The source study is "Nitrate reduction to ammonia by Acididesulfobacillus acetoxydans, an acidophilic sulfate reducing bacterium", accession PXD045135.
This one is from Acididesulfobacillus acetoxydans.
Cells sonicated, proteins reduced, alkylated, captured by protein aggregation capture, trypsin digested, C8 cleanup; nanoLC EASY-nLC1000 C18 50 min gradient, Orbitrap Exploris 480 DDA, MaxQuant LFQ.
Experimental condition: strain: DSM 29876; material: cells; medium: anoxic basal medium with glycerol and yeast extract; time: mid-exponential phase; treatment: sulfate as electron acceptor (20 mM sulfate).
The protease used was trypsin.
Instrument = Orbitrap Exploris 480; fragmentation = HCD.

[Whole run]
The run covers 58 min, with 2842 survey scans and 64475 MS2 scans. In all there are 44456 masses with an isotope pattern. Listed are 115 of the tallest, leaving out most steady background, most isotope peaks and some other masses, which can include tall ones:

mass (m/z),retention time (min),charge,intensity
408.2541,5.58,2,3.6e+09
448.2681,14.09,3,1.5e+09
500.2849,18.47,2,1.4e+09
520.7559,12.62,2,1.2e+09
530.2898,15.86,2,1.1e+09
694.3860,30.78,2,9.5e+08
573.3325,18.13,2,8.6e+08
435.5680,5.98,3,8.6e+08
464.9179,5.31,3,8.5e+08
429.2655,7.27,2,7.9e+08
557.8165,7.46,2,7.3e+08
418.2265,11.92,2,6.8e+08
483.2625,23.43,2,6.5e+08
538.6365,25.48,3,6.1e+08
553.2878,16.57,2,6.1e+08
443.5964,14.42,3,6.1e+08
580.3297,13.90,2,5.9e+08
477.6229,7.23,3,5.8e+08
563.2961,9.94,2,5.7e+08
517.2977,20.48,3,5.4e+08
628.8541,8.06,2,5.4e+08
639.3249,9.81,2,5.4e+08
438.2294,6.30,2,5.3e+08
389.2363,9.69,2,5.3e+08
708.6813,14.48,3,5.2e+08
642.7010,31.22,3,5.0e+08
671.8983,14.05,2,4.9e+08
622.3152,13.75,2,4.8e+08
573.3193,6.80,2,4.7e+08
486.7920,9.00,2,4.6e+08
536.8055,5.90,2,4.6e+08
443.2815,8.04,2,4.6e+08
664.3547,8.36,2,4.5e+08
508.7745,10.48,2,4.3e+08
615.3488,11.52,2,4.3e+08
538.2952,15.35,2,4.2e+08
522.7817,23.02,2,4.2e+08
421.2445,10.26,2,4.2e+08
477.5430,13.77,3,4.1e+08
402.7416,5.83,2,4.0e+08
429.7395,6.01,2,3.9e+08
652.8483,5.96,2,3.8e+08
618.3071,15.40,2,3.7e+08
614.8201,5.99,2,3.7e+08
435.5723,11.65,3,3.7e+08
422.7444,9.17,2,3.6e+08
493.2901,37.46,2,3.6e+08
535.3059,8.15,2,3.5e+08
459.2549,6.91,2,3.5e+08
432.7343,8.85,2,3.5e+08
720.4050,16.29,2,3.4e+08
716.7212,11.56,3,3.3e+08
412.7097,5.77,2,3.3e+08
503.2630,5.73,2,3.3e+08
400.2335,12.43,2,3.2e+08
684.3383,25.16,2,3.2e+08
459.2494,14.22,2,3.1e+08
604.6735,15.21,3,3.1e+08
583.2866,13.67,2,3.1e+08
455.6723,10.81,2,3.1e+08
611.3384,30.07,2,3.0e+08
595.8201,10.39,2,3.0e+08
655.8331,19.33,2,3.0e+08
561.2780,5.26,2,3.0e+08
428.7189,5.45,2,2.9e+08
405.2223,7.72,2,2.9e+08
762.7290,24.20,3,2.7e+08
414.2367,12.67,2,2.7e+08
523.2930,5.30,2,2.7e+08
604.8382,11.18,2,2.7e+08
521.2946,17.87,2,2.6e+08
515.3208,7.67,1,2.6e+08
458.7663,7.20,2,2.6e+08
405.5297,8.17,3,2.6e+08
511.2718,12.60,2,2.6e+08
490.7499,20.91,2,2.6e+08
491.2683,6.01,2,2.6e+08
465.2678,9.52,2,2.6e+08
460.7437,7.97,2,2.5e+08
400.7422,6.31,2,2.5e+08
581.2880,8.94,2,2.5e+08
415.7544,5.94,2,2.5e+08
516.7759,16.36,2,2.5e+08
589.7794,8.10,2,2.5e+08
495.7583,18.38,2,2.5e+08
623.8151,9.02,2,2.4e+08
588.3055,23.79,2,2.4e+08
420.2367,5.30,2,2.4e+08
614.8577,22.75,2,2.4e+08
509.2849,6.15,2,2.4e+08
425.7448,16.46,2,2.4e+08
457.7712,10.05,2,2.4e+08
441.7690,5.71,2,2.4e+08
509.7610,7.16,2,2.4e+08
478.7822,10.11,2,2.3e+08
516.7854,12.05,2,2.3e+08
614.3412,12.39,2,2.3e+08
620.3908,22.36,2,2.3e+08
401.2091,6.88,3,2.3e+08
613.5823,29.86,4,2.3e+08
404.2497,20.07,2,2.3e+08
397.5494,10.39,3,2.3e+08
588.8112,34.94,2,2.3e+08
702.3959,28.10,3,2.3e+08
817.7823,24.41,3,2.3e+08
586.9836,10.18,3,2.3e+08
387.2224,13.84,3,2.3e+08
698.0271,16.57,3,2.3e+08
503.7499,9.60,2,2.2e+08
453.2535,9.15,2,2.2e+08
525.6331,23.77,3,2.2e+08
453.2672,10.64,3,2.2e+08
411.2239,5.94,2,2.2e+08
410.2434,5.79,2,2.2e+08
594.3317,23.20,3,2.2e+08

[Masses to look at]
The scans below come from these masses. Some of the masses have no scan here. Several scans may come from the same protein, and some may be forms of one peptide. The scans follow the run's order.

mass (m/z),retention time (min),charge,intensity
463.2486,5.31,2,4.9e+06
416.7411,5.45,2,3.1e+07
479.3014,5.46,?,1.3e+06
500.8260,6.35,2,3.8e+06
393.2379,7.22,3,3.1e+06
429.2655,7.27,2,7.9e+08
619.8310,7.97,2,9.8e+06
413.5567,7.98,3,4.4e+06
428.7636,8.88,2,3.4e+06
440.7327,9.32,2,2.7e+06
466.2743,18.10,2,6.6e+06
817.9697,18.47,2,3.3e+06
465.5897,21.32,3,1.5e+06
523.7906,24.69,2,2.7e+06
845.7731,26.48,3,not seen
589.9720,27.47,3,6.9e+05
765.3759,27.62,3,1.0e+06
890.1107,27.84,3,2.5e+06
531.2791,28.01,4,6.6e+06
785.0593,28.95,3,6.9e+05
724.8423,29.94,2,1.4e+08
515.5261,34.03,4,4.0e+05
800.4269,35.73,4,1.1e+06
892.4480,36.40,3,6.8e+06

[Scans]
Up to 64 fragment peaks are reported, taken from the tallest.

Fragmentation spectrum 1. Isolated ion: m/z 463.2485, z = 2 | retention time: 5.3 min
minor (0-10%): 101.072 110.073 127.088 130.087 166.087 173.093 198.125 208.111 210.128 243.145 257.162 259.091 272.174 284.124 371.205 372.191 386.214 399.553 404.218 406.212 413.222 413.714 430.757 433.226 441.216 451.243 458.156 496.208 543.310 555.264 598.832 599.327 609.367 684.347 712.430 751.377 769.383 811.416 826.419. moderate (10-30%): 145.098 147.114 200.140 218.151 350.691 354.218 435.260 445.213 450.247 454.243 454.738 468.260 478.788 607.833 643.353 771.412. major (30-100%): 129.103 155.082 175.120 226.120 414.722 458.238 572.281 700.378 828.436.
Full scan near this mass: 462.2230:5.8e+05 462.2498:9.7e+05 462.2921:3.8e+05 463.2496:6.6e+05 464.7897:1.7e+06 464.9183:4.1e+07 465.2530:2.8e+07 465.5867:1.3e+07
First choice: PGAKNPADR, 99%
Explained peaks: 175.120: y1 | 458.238: y4 | 572.281: y5 | 700.378: y6 | 350.691: y6^2+ | 771.412: y7 | 386.214: y7^2+ | 828.436: y8 | 414.722: y8^2+ | 155.082: b2 | 226.120: b3 | 354.218: b4 | 468.260: b5 | 751.377: b8 | 441.216: y4-17 | 811.416: y8-17 | 406.212: y8-17^2+ | 208.111: b3-18 | 450.247: b5-18 | 127.088: a2 | 198.125: a3 | 454.243: parent-18^2+ | 454.738: parent-17^2+ | 200.140: int(AK) | 243.145: int(KN) | 257.162: int(GAK) | 284.124: int(PAD) | 371.205: int(GAKN)

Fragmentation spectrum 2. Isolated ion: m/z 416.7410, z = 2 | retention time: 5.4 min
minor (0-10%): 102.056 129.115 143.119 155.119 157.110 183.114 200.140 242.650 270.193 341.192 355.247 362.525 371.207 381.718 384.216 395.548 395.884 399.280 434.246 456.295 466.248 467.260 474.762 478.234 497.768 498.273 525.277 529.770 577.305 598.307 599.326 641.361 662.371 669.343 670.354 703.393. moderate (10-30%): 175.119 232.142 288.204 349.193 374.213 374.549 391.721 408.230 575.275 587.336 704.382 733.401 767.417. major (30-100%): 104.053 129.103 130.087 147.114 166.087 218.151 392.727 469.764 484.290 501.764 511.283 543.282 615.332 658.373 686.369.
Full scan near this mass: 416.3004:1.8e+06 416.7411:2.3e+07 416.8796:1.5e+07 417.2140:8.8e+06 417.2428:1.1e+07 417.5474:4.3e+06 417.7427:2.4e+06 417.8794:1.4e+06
First choice: RVVEMAK, 99%
Explained peaks: 147.114: y1 | 218.151: y2 | 349.193: y3 | 478.234: y4 | 577.305: y5 | 355.247: b3 | 484.290: b4 | 242.650: b4^2+ | 615.332: b5 | 686.369: b6 | 129.103: y1-18 | 130.087: y1-17 | 200.140: y2-18 | 467.260: b4-17 | 598.307: b5-17 | 669.343: b6-17 | 129.115: a1 | 456.295: a4 | 587.336: a5 | 658.373: a6 | 408.230: parent-17^2+ | 102.056: imm E | 104.053: imm M

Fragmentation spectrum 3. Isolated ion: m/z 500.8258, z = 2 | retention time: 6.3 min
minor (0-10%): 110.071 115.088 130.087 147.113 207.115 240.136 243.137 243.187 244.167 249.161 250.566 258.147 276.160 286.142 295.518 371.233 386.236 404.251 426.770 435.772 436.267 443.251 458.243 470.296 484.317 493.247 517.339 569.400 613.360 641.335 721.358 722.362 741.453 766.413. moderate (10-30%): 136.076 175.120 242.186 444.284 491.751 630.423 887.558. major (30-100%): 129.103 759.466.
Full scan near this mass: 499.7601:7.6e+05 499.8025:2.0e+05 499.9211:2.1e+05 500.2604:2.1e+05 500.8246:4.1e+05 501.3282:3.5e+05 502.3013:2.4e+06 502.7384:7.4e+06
First choice: IKELIKEK, 99%
Explained peaks: 147.113: y1 | 276.160: y2 | 404.251: y3 | 517.339: y4 | 630.423: y5 | 759.466: y6 | 887.558: y7 | 444.284: y7^2+ | 242.186: b2 | 371.233: b3 | 484.317: b4 | 129.103: y1-18 | 130.087: y1-17 | 258.147: y2-18 | 386.236: y3-18 | 741.453: y6-18 | 435.772: y7-17^2+ | 243.137: int(EL)

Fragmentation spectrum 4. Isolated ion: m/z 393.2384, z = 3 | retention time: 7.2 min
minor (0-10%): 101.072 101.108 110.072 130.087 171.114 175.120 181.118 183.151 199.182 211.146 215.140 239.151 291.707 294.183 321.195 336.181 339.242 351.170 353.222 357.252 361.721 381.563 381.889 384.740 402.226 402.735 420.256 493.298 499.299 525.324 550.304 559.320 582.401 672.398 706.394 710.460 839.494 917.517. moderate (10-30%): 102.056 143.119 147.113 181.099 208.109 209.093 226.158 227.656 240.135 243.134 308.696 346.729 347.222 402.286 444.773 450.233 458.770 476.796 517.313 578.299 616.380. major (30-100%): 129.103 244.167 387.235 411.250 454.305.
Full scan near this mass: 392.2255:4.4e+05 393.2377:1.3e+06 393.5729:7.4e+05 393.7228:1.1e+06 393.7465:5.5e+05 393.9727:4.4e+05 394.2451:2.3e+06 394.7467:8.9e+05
First choice: QPLEQKPLPK, 99%
Explained peaks: 147.113: y1 | 244.167: y2 | 357.252: y3 | 454.305: y4 | 227.656: y4^2+ | 582.401: y5 | 291.707: y5^2+ | 710.460: y6 | 420.256: y7^2+ | 476.796: y8^2+ | 525.324: y9^2+ | 129.103: y1-18 | 130.087: y1-17 | 226.158: y2-18 | 339.242: y3-18 | 347.222: y6-17^2+ | 411.250: y7-18^2+ | 208.109: b2-18 | 209.093: b2-17 | 321.195: b3-18 | 450.233: b4-18 | 578.299: b5-18 | 706.394: b6-18 | 402.226: b7-18^2+ | 917.517: b8-17 | 458.770: b8-18^2+ | 101.072: a1 | 387.235: parent-18^3+ | 183.151: int(PL-28) | 211.146: int(PL) | 215.140: int(LE-28) | 243.134: int(LE) | 101.108: imm K | 102.056: imm E

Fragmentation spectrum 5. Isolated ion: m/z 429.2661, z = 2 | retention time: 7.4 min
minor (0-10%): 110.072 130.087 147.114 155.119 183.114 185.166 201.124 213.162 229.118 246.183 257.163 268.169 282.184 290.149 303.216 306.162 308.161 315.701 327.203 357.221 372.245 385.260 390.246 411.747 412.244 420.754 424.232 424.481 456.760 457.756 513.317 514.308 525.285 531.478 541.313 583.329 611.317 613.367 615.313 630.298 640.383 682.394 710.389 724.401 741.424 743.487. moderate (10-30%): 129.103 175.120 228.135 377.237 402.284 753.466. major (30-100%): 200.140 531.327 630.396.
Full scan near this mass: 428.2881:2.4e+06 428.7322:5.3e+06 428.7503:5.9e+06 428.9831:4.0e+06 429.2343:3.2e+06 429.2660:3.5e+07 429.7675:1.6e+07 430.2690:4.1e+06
First choice: NLVEVKR, 99%
Explained peaks: 175.120: y1 | 303.216: y2 | 402.284: y3 | 531.327: y4 | 630.396: y5 | 315.701: y5^2+ | 743.487: y6 | 372.245: y6^2+ | 228.135: b2 | 327.203: b3 | 385.260: y3-17 | 513.317: y4-18 | 257.163: y4-18^2+ | 613.367: y5-17 | 200.140: a2 | 420.754: parent-17^2+ | 185.166: int(LV-28) | 201.124: int(VE-28) | 213.162: int(LV) | 229.118: int(VE)

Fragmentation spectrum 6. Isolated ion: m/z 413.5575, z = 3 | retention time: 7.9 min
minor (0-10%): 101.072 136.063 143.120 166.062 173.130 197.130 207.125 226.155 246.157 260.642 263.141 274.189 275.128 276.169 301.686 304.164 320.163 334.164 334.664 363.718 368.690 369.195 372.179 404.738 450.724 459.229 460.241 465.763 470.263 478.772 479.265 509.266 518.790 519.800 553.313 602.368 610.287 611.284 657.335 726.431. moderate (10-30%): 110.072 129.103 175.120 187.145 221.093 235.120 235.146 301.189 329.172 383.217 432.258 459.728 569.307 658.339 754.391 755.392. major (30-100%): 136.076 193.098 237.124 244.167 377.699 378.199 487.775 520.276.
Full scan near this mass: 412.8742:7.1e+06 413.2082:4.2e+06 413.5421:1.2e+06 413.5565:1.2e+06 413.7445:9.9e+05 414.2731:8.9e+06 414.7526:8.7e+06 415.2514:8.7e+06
First choice: TYGSSPIRTTR, 85%
Explained peaks: 175.120: y1 | 276.169: y2 | 487.775: y9^2+ | 569.307: y10^2+ | 726.431: y6-17 | 363.718: y6-17^2+ | 478.772: y9-18^2+ | 479.265: y9-17^2+ | 237.124: a2 | 136.076: imm Y
Likely co-fragmented peptide: GYVYPHHHAR (3+, m/z 412.87): 221.093: b2 | 246.157: y2 | 320.163: b3 | 383.217: y3 | 520.276: y4 | 657.335: y5

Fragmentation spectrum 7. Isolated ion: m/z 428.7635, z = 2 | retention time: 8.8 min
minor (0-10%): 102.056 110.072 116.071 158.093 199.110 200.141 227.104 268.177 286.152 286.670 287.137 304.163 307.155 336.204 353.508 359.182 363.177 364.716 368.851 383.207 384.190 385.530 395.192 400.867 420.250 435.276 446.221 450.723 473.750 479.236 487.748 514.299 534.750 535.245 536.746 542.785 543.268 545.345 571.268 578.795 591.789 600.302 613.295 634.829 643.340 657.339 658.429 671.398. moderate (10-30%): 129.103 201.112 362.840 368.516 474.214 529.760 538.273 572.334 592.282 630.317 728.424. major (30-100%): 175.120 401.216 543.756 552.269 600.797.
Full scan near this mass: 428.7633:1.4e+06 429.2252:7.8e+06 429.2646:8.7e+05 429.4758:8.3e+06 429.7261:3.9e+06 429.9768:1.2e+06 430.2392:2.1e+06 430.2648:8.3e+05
First choice: KGVHFIR, 99%
Explained peaks: 175.120: y1 | 435.276: y3 | 572.334: y4 | 286.670: y4^2+ | 671.398: y5 | 336.204: y5^2+ | 728.424: y6 | 364.716: y6^2+ | 158.093: y1-17 | 420.250: parent-17^2+ | 110.072: imm H

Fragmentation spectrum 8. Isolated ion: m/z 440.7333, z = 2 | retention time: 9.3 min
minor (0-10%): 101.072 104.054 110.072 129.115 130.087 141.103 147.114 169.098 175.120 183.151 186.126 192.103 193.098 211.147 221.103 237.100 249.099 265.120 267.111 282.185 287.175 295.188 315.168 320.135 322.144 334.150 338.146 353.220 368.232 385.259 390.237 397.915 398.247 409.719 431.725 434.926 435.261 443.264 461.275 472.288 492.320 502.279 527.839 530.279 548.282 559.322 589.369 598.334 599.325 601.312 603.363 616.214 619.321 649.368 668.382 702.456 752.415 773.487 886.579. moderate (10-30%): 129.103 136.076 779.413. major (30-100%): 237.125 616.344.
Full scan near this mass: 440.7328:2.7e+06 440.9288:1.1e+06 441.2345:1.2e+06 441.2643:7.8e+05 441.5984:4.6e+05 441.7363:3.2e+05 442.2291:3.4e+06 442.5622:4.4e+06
First choice: TYGSSPIR, 99%
Explained peaks: 175.120: y1 | 385.259: y3 | 472.288: y4 | 559.322: y5 | 616.344: y6 | 779.413: y7 | 265.120: b2 | 322.144: b3 | 368.232: y3-17 | 598.334: y6-18 | 599.325: y6-17 | 237.125: a2 | 431.725: parent-18^2+ | 183.151: int(PI-28) | 211.147: int(PI) | 129.115: imm R | 136.076: imm Y
Likely co-fragmented peptide: EHAPLAIKASGVK (3+, m/z 440.93): 147.114: y1 | 267.111: b2 | 338.146: b3 | 390.237: y4 | 461.275: y5 | 548.282: b5 | 589.369: y6 | 619.321: b6 | 702.456: y7 | 773.487: y8 | 886.579: y9

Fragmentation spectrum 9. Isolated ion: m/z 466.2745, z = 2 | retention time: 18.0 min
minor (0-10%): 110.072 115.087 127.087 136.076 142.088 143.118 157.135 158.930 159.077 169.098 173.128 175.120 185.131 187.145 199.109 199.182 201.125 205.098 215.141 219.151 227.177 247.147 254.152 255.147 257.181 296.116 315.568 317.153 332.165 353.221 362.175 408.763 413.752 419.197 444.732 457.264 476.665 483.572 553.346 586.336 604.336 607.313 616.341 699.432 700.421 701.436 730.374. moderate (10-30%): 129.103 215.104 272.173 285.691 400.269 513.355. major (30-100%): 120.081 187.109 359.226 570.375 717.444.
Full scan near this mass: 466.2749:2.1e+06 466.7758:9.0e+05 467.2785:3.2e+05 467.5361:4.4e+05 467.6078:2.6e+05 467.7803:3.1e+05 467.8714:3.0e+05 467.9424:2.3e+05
First choice: DVFGLKPR, 99%
Explained peaks: 175.120: y1 | 272.173: y2 | 400.269: y3 | 513.355: y4 | 257.181: y4^2+ | 570.375: y5 | 285.691: y5^2+ | 717.444: y6 | 359.226: y6^2+ | 408.763: y7^2+ | 215.104: b2 | 362.175: b3 | 419.197: b4 | 255.147: y2-17 | 553.346: y5-17 | 700.421: y6-17 | 187.109: a2 | 457.264: parent-18^2+ | 205.098: int(FG) | 219.151: int(VF-28) | 247.147: int(VF) | 120.081: imm F

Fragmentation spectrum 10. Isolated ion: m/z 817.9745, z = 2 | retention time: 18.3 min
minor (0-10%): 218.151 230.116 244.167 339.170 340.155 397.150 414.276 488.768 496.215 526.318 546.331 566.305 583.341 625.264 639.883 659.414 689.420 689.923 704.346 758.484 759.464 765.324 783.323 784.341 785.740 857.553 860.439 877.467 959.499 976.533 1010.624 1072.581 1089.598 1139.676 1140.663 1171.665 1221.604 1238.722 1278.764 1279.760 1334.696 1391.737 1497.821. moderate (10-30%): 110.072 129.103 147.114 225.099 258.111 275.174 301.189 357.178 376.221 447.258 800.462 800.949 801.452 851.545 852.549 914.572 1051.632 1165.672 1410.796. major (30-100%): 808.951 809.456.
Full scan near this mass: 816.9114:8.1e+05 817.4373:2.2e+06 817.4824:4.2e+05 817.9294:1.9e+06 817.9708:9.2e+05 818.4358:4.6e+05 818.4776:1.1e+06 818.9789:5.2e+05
First choice: QEVLNHGVVIVATGAK, 99%
Explained peaks: 147.114: y1 | 218.151: y2 | 275.174: y3 | 376.221: y4 | 447.258: y5 | 546.331: y6 | 659.414: y7 | 758.484: y8 | 857.553: y9 | 914.572: y10 | 1051.632: y11 | 526.318: y11^2+ | 1165.672: y12 | 583.341: y12^2+ | 1278.764: y13 | 639.883: y13^2+ | 689.420: y14^2+ | 258.111: b2 | 357.178: b3 | 877.467: b8 | 976.533: b9 | 488.768: b9^2+ | 1089.598: b10 | 129.103: y1-18 | 339.170: b3-18 | 340.155: b3-17 | 566.305: b5-18 | 704.346: b6-17 | 860.439: b8-17 | 959.499: b9-17 | 1072.581: b10-17 | 1171.665: b11-17 | 230.116: a2 | 809.456: parent-17^2+ | 110.072: imm H | 689.923: y14^2+ isotope | 1279.760: y13 isotope
Likely co-fragmented peptide: HSGDVEGTPGAVLIGPK (2+, m/z 817.44): 225.099: b2 | 244.167: y2 | 301.189: y3 | 397.150: b4 | 414.276: y4 | 496.215: b5 | 625.264: b6 | 851.545: y9

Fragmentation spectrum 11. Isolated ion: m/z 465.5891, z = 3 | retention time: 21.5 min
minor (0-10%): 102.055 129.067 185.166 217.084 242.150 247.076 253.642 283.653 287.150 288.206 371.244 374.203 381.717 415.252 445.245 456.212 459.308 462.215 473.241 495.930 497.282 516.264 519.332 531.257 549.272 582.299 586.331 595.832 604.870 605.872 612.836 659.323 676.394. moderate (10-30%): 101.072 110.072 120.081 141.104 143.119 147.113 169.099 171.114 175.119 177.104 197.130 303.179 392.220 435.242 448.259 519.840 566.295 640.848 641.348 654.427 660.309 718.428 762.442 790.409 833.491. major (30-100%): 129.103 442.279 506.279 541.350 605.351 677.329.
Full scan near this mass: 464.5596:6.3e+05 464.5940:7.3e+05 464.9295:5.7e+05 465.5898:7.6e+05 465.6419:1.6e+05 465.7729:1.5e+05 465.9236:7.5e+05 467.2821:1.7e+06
First choice: GFKSEQIVAM[Oxidation]LR, 99%
Explained peaks: 175.119: y1 | 288.206: y2 | 435.242: y3 | 506.279: y4 | 253.642: y4^2+ | 605.351: y5 | 303.179: y5^2+ | 718.428: y6 | 595.832: y10^2+ | 549.272: b5 | 677.329: b6 | 790.409: b7 | 445.245: b8^2+ | 371.244: y3-64 | 442.279: y4-64 | 541.350: y5-64 | 531.257: b5-18 | 659.323: b6-18 | 660.309: b6-17 | 177.104: a2 | 143.119: int(VA-28) | 171.114: int(VA) | 217.084: int(SE) | 242.150: int(QI) | 473.241: int(KSEQ) | 101.072: imm Q | 102.055: imm E | 120.081: imm F

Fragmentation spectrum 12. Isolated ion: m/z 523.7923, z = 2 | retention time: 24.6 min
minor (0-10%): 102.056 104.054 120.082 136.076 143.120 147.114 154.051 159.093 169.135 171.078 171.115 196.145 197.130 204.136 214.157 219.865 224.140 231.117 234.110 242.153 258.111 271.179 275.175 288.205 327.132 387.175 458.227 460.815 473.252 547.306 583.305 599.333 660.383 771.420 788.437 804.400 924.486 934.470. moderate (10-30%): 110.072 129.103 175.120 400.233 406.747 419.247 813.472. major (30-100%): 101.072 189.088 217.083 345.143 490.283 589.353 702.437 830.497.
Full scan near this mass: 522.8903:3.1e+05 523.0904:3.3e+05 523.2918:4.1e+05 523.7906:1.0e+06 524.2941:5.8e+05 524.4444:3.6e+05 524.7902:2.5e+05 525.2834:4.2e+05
First choice: SEQIVAMLR, 99%
Explained peaks: 175.120: y1 | 288.205: y2 | 419.247: y3 | 490.283: y4 | 589.353: y5 | 702.437: y6 | 830.497: y7 | 217.083: b2 | 345.143: b3 | 458.227: b4 | 271.179: y2-17 | 473.252: y4-17 | 813.472: y7-17 | 327.132: b3-18 | 189.088: a2 | 143.120: int(VA-28) | 171.115: int(VA) | 214.157: int(QI-28) | 242.153: int(QI) | 258.111: int(EQ) | 101.072: imm Q | 102.056: imm E | 104.054: imm M

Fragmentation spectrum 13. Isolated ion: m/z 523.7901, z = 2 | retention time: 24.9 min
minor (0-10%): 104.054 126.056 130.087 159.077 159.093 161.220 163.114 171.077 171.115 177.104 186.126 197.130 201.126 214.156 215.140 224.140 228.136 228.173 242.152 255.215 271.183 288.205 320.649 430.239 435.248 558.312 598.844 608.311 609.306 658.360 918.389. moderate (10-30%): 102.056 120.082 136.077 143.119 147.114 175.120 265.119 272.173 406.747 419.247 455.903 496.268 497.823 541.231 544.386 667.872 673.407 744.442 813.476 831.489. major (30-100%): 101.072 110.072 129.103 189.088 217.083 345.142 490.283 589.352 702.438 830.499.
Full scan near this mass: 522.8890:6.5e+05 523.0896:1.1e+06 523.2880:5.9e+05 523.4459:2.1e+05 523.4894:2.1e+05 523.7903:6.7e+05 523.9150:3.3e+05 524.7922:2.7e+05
Same precursor as scan 12 and at about the same time. The peaks in common include scan 12's b3, y1, y2, y3, y4, y5, y6 and y7.
First choice: SEQIVAMLR, 99%
Explained peaks: 175.120: y1 | 288.205: y2 | 419.247: y3 | 490.283: y4 | 589.352: y5 | 702.438: y6 | 830.499: y7 | 217.083: b2 | 345.142: b3 | 813.476: y7-17 | 189.088: a2 | 143.119: int(VA-28) | 171.115: int(VA) | 214.156: int(QI-28) | 242.152: int(QI) | 101.072: imm Q | 102.056: imm E | 104.054: imm M

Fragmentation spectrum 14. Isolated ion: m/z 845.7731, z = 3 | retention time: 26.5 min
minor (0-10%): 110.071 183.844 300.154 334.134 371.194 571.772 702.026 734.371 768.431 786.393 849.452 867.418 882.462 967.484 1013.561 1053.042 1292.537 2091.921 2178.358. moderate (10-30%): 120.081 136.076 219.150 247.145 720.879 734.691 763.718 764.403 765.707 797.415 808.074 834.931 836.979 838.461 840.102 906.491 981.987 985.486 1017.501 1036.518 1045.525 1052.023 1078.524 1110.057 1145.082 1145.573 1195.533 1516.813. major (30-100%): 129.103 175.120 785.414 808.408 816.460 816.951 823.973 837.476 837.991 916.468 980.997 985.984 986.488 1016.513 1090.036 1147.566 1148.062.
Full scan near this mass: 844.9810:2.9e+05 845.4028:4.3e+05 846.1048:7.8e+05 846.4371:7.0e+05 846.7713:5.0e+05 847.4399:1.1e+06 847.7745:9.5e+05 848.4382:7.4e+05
First choice: IKDFAEYVEGLKPEEAQREAGR, 90%
Explained peaks: 175.120: y1 | 916.468: y8 | 1045.525: y9 | 571.772: y10^2+ | 720.879: y13^2+ | 785.414: y14^2+ | 834.931: y15^2+ | 980.997: y17^2+ | 1016.513: y18^2+ | 1090.036: y19^2+ | 1147.566: y20^2+ | 808.074: y21^3+ | 867.418: b7 | 1078.524: b9-17 | 840.102: parent-17^3+ | 120.081: imm F | 136.076: imm Y | 808.408: y21^3+ isotope | 1148.062: y20^2+ isotope

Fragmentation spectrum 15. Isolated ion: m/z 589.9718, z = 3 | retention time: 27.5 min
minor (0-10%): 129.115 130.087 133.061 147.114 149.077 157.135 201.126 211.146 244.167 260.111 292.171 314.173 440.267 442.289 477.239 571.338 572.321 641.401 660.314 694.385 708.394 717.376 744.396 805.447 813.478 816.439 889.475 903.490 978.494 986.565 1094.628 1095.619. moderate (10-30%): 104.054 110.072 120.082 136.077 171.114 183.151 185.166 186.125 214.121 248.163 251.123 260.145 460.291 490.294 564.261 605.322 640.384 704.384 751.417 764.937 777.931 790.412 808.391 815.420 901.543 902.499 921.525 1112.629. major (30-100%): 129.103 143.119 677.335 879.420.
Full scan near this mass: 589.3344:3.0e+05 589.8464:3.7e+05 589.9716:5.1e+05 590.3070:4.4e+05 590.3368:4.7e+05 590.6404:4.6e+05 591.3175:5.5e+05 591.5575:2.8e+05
Against scan 11, this peptide measures about 373.15 Da heavier. Shared peaks include scan 11's b6 and b7. Moved by the same mass: that scan's y3 to 808.391 (y6 here), y4 to 879.420 (y7 here), y5 to 978.494 (y8 here).
First choice: GFKSEQIVAMLRQM[Oxidation]N, 90%
Explained peaks: 133.061: y1 | 564.261: y4 | 808.391: y6 | 879.420: y7 | 978.494: y8 | 677.335: b6 | 790.412: b7 | 889.475: b8 | 660.314: y5-17 | 815.420: y7-64 | 104.054: imm M | 120.082: imm F | 129.115: imm R
Likely co-fragmented peptide: AVMKPIPTLYKPLPTVDLETK (4+, m/z 589.34): 147.114: y1 | 171.114: b2 | 248.163: y2 | 490.294: y4 | 605.322: y5 | 704.384: y6 | 1112.629: y10

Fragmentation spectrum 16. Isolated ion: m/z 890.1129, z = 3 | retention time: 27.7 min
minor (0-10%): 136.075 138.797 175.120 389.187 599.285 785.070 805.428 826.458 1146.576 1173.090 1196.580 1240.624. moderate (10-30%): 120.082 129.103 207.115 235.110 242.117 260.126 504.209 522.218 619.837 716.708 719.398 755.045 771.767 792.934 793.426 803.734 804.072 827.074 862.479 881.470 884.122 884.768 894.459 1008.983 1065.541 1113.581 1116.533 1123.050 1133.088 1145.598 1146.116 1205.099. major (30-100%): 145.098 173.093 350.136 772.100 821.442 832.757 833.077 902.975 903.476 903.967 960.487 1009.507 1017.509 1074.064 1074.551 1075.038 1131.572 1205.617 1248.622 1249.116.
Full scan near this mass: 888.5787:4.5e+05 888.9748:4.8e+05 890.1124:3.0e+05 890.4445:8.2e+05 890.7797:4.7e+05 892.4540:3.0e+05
First choice: TASFDLNDYGFAKTYGSSPIRTTR, 99%
Explained peaks: 175.120: y1 | 619.837: y11^2+ | 719.398: y13^2+ | 792.934: y14^2+ | 821.442: y15^2+ | 902.975: y16^2+ | 960.487: y17^2+ | 1017.509: y18^2+ | 1074.064: y19^2+ | 1131.572: y20^2+ | 1205.099: y21^2+ | 803.734: y21^3+ | 1248.622: y22^2+ | 173.093: b2 | 260.126: b3 | 522.218: b5 | 894.459: y16-17^2+ | 1065.541: y19-17^2+ | 1123.050: y20-17^2+ | 1196.580: y21-17^2+ | 242.117: b3-18 | 389.187: b4-18 | 504.209: b5-18 | 145.098: a2 | 207.115: int(SF-28) | 235.110: int(SF) | 350.136: int(SFD) | 120.082: imm F | 136.075: imm Y | 804.072: y21^3+ isotope | 903.476: y16^2+ isotope | 1249.116: y22^2+ isotope

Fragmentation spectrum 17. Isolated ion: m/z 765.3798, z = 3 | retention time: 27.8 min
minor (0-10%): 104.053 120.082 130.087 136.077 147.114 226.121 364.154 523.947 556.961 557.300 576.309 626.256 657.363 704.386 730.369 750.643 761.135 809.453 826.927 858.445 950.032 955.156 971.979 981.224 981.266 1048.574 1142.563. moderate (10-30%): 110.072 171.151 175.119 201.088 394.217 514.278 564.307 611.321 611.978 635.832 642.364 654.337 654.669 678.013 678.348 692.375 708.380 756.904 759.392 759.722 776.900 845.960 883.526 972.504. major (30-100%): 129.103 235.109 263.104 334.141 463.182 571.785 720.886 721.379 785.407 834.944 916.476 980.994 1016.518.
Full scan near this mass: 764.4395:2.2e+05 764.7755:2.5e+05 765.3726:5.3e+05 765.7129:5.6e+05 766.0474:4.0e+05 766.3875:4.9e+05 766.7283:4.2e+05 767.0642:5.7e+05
Compared with scan 14, the neutral mass is about 241.18 Da lighter. Shared peaks include scan 14's y1, y8, y10^2+, y13^2+, y14^2+, y15^2+, y17^2+ and y18^2+.
First choice: DFAEYVEGLKPEEAQREAGR, 99%
Explained peaks: 175.119: y1 | 394.217: y7^2+ | 916.476: y8 | 1142.563: y10 | 571.785: y10^2+ | 635.832: y11^2+ | 692.375: y12^2+ | 720.886: y13^2+ | 785.407: y14^2+ | 834.944: y15^2+ | 980.994: y17^2+ | 654.337: y17^3+ | 1016.518: y18^2+ | 678.013: y18^3+ | 263.104: b2 | 334.141: b3 | 463.182: b4 | 626.256: b5 | 776.900: y14-17^2+ | 971.979: y17-18^2+ | 235.109: a2 | 201.088: int(AE) | 364.154: int(AEY) | 120.082: imm F | 136.077: imm Y | 654.669: y17^3+ isotope | 678.348: y18^3+ isotope

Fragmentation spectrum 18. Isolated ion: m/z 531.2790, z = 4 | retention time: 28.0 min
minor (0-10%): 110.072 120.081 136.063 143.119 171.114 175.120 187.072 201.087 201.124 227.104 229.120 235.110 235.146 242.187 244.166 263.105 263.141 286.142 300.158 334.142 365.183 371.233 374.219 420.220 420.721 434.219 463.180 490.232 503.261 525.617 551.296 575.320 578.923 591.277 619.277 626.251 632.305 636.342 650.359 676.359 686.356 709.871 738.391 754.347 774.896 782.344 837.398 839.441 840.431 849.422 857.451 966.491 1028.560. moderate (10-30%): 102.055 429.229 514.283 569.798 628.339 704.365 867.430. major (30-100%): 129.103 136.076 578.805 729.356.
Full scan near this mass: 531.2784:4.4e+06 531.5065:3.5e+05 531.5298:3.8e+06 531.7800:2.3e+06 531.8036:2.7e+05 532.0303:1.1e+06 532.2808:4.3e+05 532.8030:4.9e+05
Relative to scan 14, this peptide measures about 413.21 Da lighter. Shared peaks include scan 14's b7 and y1. Moved by the same mass, divided by the ion's charge: scan 14's y8 to 503.261 (y4 here), y9 to 632.305 (y5 here), y13^2+ to 514.283 (y9^2+ here), y14^2+ to 578.805 (y10^2+ here), y15^2+ to 628.339 (y11^2+ here).
First choice: IKDFAEYVEGLKPEEAQR, 98%
Explained peaks: 175.120: y1 | 374.219: y3 | 503.261: y4 | 632.305: y5 | 729.356: y6 | 365.183: y6^2+ | 857.451: y7 | 429.229: y7^2+ | 514.283: y9^2+ | 578.805: y10^2+ | 628.339: y11^2+ | 709.871: y12^2+ | 242.187: b2 | 575.320: b5 | 704.365: b6 | 867.430: b7 | 434.219: b7^2+ | 966.491: b8 | 839.441: y7-18 | 840.431: y7-17 | 420.220: y7-18^2+ | 420.721: y7-17^2+ | 569.798: y10-18^2+ | 686.356: b6-18 | 849.422: b7-18 | 143.119: int(GL-28) | 171.114: int(GL) | 187.072: int(EG) | 201.087: int(AE) | 201.124: int(VE-28) | 227.104: int(PE) | 229.120: int(VE) | 235.110: int(DF-28) | 235.146: int(YV-28) | 263.105: int(DF) | 263.141: int(YV) | 286.142: int(VEG) | 300.158: int(EGL) | 334.142: int(DFA) | 102.055: imm E | 120.081: imm F | 136.076: imm Y

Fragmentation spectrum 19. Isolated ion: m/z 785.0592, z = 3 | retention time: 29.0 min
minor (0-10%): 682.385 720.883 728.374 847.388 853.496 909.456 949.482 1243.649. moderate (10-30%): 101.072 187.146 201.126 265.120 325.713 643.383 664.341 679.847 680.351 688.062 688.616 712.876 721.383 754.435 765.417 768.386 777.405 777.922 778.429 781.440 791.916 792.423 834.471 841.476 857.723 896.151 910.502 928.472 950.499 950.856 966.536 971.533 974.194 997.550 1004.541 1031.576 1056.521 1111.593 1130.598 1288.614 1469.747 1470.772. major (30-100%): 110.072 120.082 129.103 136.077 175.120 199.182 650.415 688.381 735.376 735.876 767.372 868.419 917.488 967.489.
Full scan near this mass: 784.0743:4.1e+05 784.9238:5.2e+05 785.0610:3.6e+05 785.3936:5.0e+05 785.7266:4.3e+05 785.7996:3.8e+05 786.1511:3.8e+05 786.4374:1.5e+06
First choice: LKNFGYDAYTNVVTSTQFER, 90%
Explained peaks: 175.120: y1 | 767.372: y6 | 868.419: y7 | 967.489: y8 | 909.456: b8 | 949.482: y8-18 | 101.072: imm Q | 120.082: imm F | 136.077: imm Y
Likely co-fragmented peptide: LIQGGETKEYLAHLIPEGGYNAMPKLHR (4+, m/z 784.67): 650.415: y5 | 966.536: y8 | 1243.649: y11 | 1469.747: y13

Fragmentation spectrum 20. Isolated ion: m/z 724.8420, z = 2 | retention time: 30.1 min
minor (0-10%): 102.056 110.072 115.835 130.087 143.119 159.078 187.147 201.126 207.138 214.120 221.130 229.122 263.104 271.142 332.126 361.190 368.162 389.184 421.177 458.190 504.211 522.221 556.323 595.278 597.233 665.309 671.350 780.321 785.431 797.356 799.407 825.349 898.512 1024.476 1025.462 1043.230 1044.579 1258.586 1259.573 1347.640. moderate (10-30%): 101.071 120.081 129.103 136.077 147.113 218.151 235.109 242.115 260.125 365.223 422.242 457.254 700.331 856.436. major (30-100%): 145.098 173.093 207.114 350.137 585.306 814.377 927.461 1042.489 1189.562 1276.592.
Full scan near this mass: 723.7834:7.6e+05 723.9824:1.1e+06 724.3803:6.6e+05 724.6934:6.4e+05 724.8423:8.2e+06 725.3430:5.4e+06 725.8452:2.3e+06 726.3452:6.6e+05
Against scan 16, the neutral mass is about 1219.65 Da lighter. Recurring here: scan 16's b2, b3 and b5. Shifted by that mass, divided by the ion's charge: scan 16's y21^2+ to 595.278 (y10^2+ here).
First choice: TASFDLNDYGFAK, 99%
Explained peaks: 147.113: y1 | 218.151: y2 | 365.223: y3 | 422.242: y4 | 585.306: y5 | 700.331: y6 | 814.377: y7 | 927.461: y8 | 1042.489: y9 | 1189.562: y10 | 595.278: y10^2+ | 1276.592: y11 | 173.093: b2 | 260.125: b3 | 522.221: b5 | 129.103: y1-18 | 130.087: y1-17 | 201.126: y2-17 | 797.356: y7-17 | 1024.476: y9-18 | 1025.462: y9-17 | 1258.586: y11-18 | 1259.573: y11-17 | 665.309: y12-18^2+ | 242.115: b3-18 | 389.184: b4-18 | 504.211: b5-18 | 145.098: a2 | 159.078: int(AS) | 207.114: int(SF-28) | 235.109: int(SF) | 263.104: int(FD) | 332.126: int(SFD-18) | 350.137: int(SFD) | 368.162: int(YGF) | 421.177: int(ASFD) | 458.190: int(DLND) | 120.081: imm F | 136.077: imm Y
Likely co-fragmented peptide: VNGVISMGGMGAELGQDVPQGR (3+, m/z 724.69): 214.120: b2 | 271.142: b3 | 457.254: y4 | 556.323: y5 | 671.350: y6 | 799.407: y7 | 856.436: y8

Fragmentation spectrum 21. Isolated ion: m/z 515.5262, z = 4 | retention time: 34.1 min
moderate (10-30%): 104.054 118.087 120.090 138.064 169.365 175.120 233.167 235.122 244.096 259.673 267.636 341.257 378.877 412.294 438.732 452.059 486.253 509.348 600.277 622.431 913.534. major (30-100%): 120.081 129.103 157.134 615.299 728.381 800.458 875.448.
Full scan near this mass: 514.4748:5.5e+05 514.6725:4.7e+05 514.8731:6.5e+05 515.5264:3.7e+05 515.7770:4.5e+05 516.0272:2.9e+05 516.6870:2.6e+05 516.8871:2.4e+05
First choice: ALKVPLNEDGFFLEAHMK, 90%
Explained peaks: 486.253: y4 | 615.299: y5 | 728.381: y6 | 875.448: y7 | 412.294: b4 | 509.348: b5 | 622.431: b6 | 129.103: y1-18 | 157.134: a2 | 244.096: int(NE) | 341.257: int(LKV) | 104.054: imm M | 120.081: imm F

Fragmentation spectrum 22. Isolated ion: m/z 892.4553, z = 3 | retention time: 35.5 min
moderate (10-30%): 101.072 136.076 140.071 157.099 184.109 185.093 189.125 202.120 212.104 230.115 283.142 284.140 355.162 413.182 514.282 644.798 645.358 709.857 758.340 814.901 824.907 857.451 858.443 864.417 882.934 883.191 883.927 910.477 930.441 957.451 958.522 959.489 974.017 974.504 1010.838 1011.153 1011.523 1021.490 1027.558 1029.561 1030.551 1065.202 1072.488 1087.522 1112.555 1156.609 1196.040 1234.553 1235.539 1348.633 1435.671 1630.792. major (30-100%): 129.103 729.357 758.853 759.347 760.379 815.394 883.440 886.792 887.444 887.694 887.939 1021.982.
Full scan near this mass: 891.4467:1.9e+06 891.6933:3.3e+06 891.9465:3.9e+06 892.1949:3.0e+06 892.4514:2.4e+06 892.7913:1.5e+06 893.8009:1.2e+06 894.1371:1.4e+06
Against scan 18, this peptide measures about 553.26 Da heavier. Shared peaks include scan 18's y6, y7 and y9^2+.
First choice: NPADRIKDFAEYVEGLKPEEAQR, 90%
Explained peaks: 729.357: y6 | 857.451: y7 | 1027.558: y9 | 514.282: y9^2+ | 1156.609: y10 | 883.440: y15^2+ | 212.104: b2 | 283.142: b3 | 910.477: b8 | 760.379: b13^2+ | 824.907: b14^2+ | 974.017: b17^2+ | 1630.792: b14-18 | 184.109: a2 | 886.792: parent-17^3+ | 101.072: imm Q | 136.076: imm Y

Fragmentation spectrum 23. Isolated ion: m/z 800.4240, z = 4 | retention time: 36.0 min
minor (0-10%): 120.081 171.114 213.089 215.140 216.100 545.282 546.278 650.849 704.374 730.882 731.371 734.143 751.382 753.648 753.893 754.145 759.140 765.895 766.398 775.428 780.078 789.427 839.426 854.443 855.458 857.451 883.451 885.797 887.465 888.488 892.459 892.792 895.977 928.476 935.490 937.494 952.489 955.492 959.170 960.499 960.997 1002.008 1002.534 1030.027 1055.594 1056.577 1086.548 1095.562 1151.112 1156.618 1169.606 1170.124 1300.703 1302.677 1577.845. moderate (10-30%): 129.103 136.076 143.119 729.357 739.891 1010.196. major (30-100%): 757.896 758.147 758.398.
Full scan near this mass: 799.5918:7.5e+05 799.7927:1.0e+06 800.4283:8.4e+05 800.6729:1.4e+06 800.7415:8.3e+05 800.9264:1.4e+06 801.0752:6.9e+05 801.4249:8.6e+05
Relative to scan 22, the neutral mass is about 523.32 Da heavier. Shared peaks include that scan's y6, y7, y10 and y15^2+.
First choice: AVPGAKNPADRIKDFAEYVEGLKPEEAQR, 90%
Explained peaks: 729.357: y6 | 857.451: y7 | 1156.618: y10 | 883.451: y15^2+ | 854.443: y22^3+ | 892.459: y23^3+ | 1010.196: y27^3+ | 757.896: y27^4+ | 171.114: b2 | 789.427: b9-17 | 143.119: a2 | 120.081: imm F | 136.076: imm Y | 758.147: y27^4+ isotope | 758.398: y27^4+ 2nd isotope | 892.792: y23^3+ isotope

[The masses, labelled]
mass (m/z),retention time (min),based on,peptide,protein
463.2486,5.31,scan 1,PGAKNPADR,"Dihydroprymidine dehydrogenase domain II, 4Fe-4S cluster (A0A8S0WRH5)"
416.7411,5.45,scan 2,RVVEMAK,"Dihydroprymidine dehydrogenase domain II, 4Fe-4S cluster (A0A8S0WRH5)"
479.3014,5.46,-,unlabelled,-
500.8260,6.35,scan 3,IKELIKEK,"Dihydroprymidine dehydrogenase domain II, 4Fe-4S cluster (A0A8S0WRH5)"
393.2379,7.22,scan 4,QPLEQKPLPK,"Dihydroprymidine dehydrogenase domain II, 4Fe-4S cluster (A0A8S0WRH5)"
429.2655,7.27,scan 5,NLVEVKR,"Dihydroprymidine dehydrogenase domain II, 4Fe-4S cluster (A0A8S0WRH5)"
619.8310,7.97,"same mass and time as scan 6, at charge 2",TYGSSPIRTTR,"Dihydroprymidine dehydrogenase domain II, 4Fe-4S cluster (A0A8S0WRH5)"
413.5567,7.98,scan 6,TYGSSPIRTTR,"Dihydroprymidine dehydrogenase domain II, 4Fe-4S cluster (A0A8S0WRH5)"
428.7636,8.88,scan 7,KGVHFIR,"Dihydroprymidine dehydrogenase domain II, 4Fe-4S cluster (A0A8S0WRH5)"
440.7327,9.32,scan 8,TYGSSPIR,"Dihydroprymidine dehydrogenase domain II, 4Fe-4S cluster (A0A8S0WRH5)"
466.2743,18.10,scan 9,DVFGLKPR,"Dihydroprymidine dehydrogenase domain II, 4Fe-4S cluster (A0A8S0WRH5)"
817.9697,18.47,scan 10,QEVLNHGVVIVATGAK,"Dihydroprymidine dehydrogenase domain II, 4Fe-4S cluster (A0A8S0WRH5)"
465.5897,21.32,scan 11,GFKSEQIVAM[Oxidation]LR,"Dihydroprymidine dehydrogenase domain II, 4Fe-4S cluster (A0A8S0WRH5)"
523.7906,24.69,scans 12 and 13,SEQIVAMLR,"Dihydroprymidine dehydrogenase domain II, 4Fe-4S cluster (A0A8S0WRH5)"
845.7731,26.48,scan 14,IKDFAEYVEGLKPEEAQREAGR,"Dihydroprymidine dehydrogenase domain II, 4Fe-4S cluster (A0A8S0WRH5)"
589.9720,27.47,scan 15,GFKSEQIVAMLRQM[Oxidation]N,"Dihydroprymidine dehydrogenase domain II, 4Fe-4S cluster (A0A8S0WRH5)"
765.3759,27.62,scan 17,DFAEYVEGLKPEEAQREAGR,"Dihydroprymidine dehydrogenase domain II, 4Fe-4S cluster (A0A8S0WRH5)"
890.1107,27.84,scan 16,TASFDLNDYGFAKTYGSSPIRTTR,"Dihydroprymidine dehydrogenase domain II, 4Fe-4S cluster (A0A8S0WRH5)"
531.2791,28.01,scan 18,IKDFAEYVEGLKPEEAQR,"Dihydroprymidine dehydrogenase domain II, 4Fe-4S cluster (A0A8S0WRH5)"
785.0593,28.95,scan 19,LKNFGYDAYTNVVTSTQFER,"Dihydroprymidine dehydrogenase domain II, 4Fe-4S cluster (A0A8S0WRH5)"
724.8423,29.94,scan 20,TASFDLNDYGFAK,"Dihydroprymidine dehydrogenase domain II, 4Fe-4S cluster (A0A8S0WRH5)"
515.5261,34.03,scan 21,ALKVPLNEDGFFLEAHMK,"Dihydroprymidine dehydrogenase domain II, 4Fe-4S cluster (A0A8S0WRH5)"
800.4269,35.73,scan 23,AVPGAKNPADRIKDFAEYVEGLKPEEAQR,"Dihydroprymidine dehydrogenase domain II, 4Fe-4S cluster (A0A8S0WRH5)"
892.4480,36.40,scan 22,NPADRIKDFAEYVEGLKPEEAQR,"Dihydroprymidine dehydrogenase domain II, 4Fe-4S cluster (A0A8S0WRH5)"

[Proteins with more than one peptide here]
- Scans 1, 2, 3, 4, 5, 6, 7, 8, 9, 10, 11, 12, 13, 14, 15, 16, 17, 18, 19, 20, 21, 22 and 23: 22 peptides of Dihydroprymidine dehydrogenase domain II, 4Fe-4S cluster (DEACI_4127, A0A8S0WRH5). These scans cover residues 571-620, 672-691, 782-788, 840-863, 914-921, 941-947, 970-977, 1155-1170, 1330-1347 and 1457-1471 of its 1471 residues.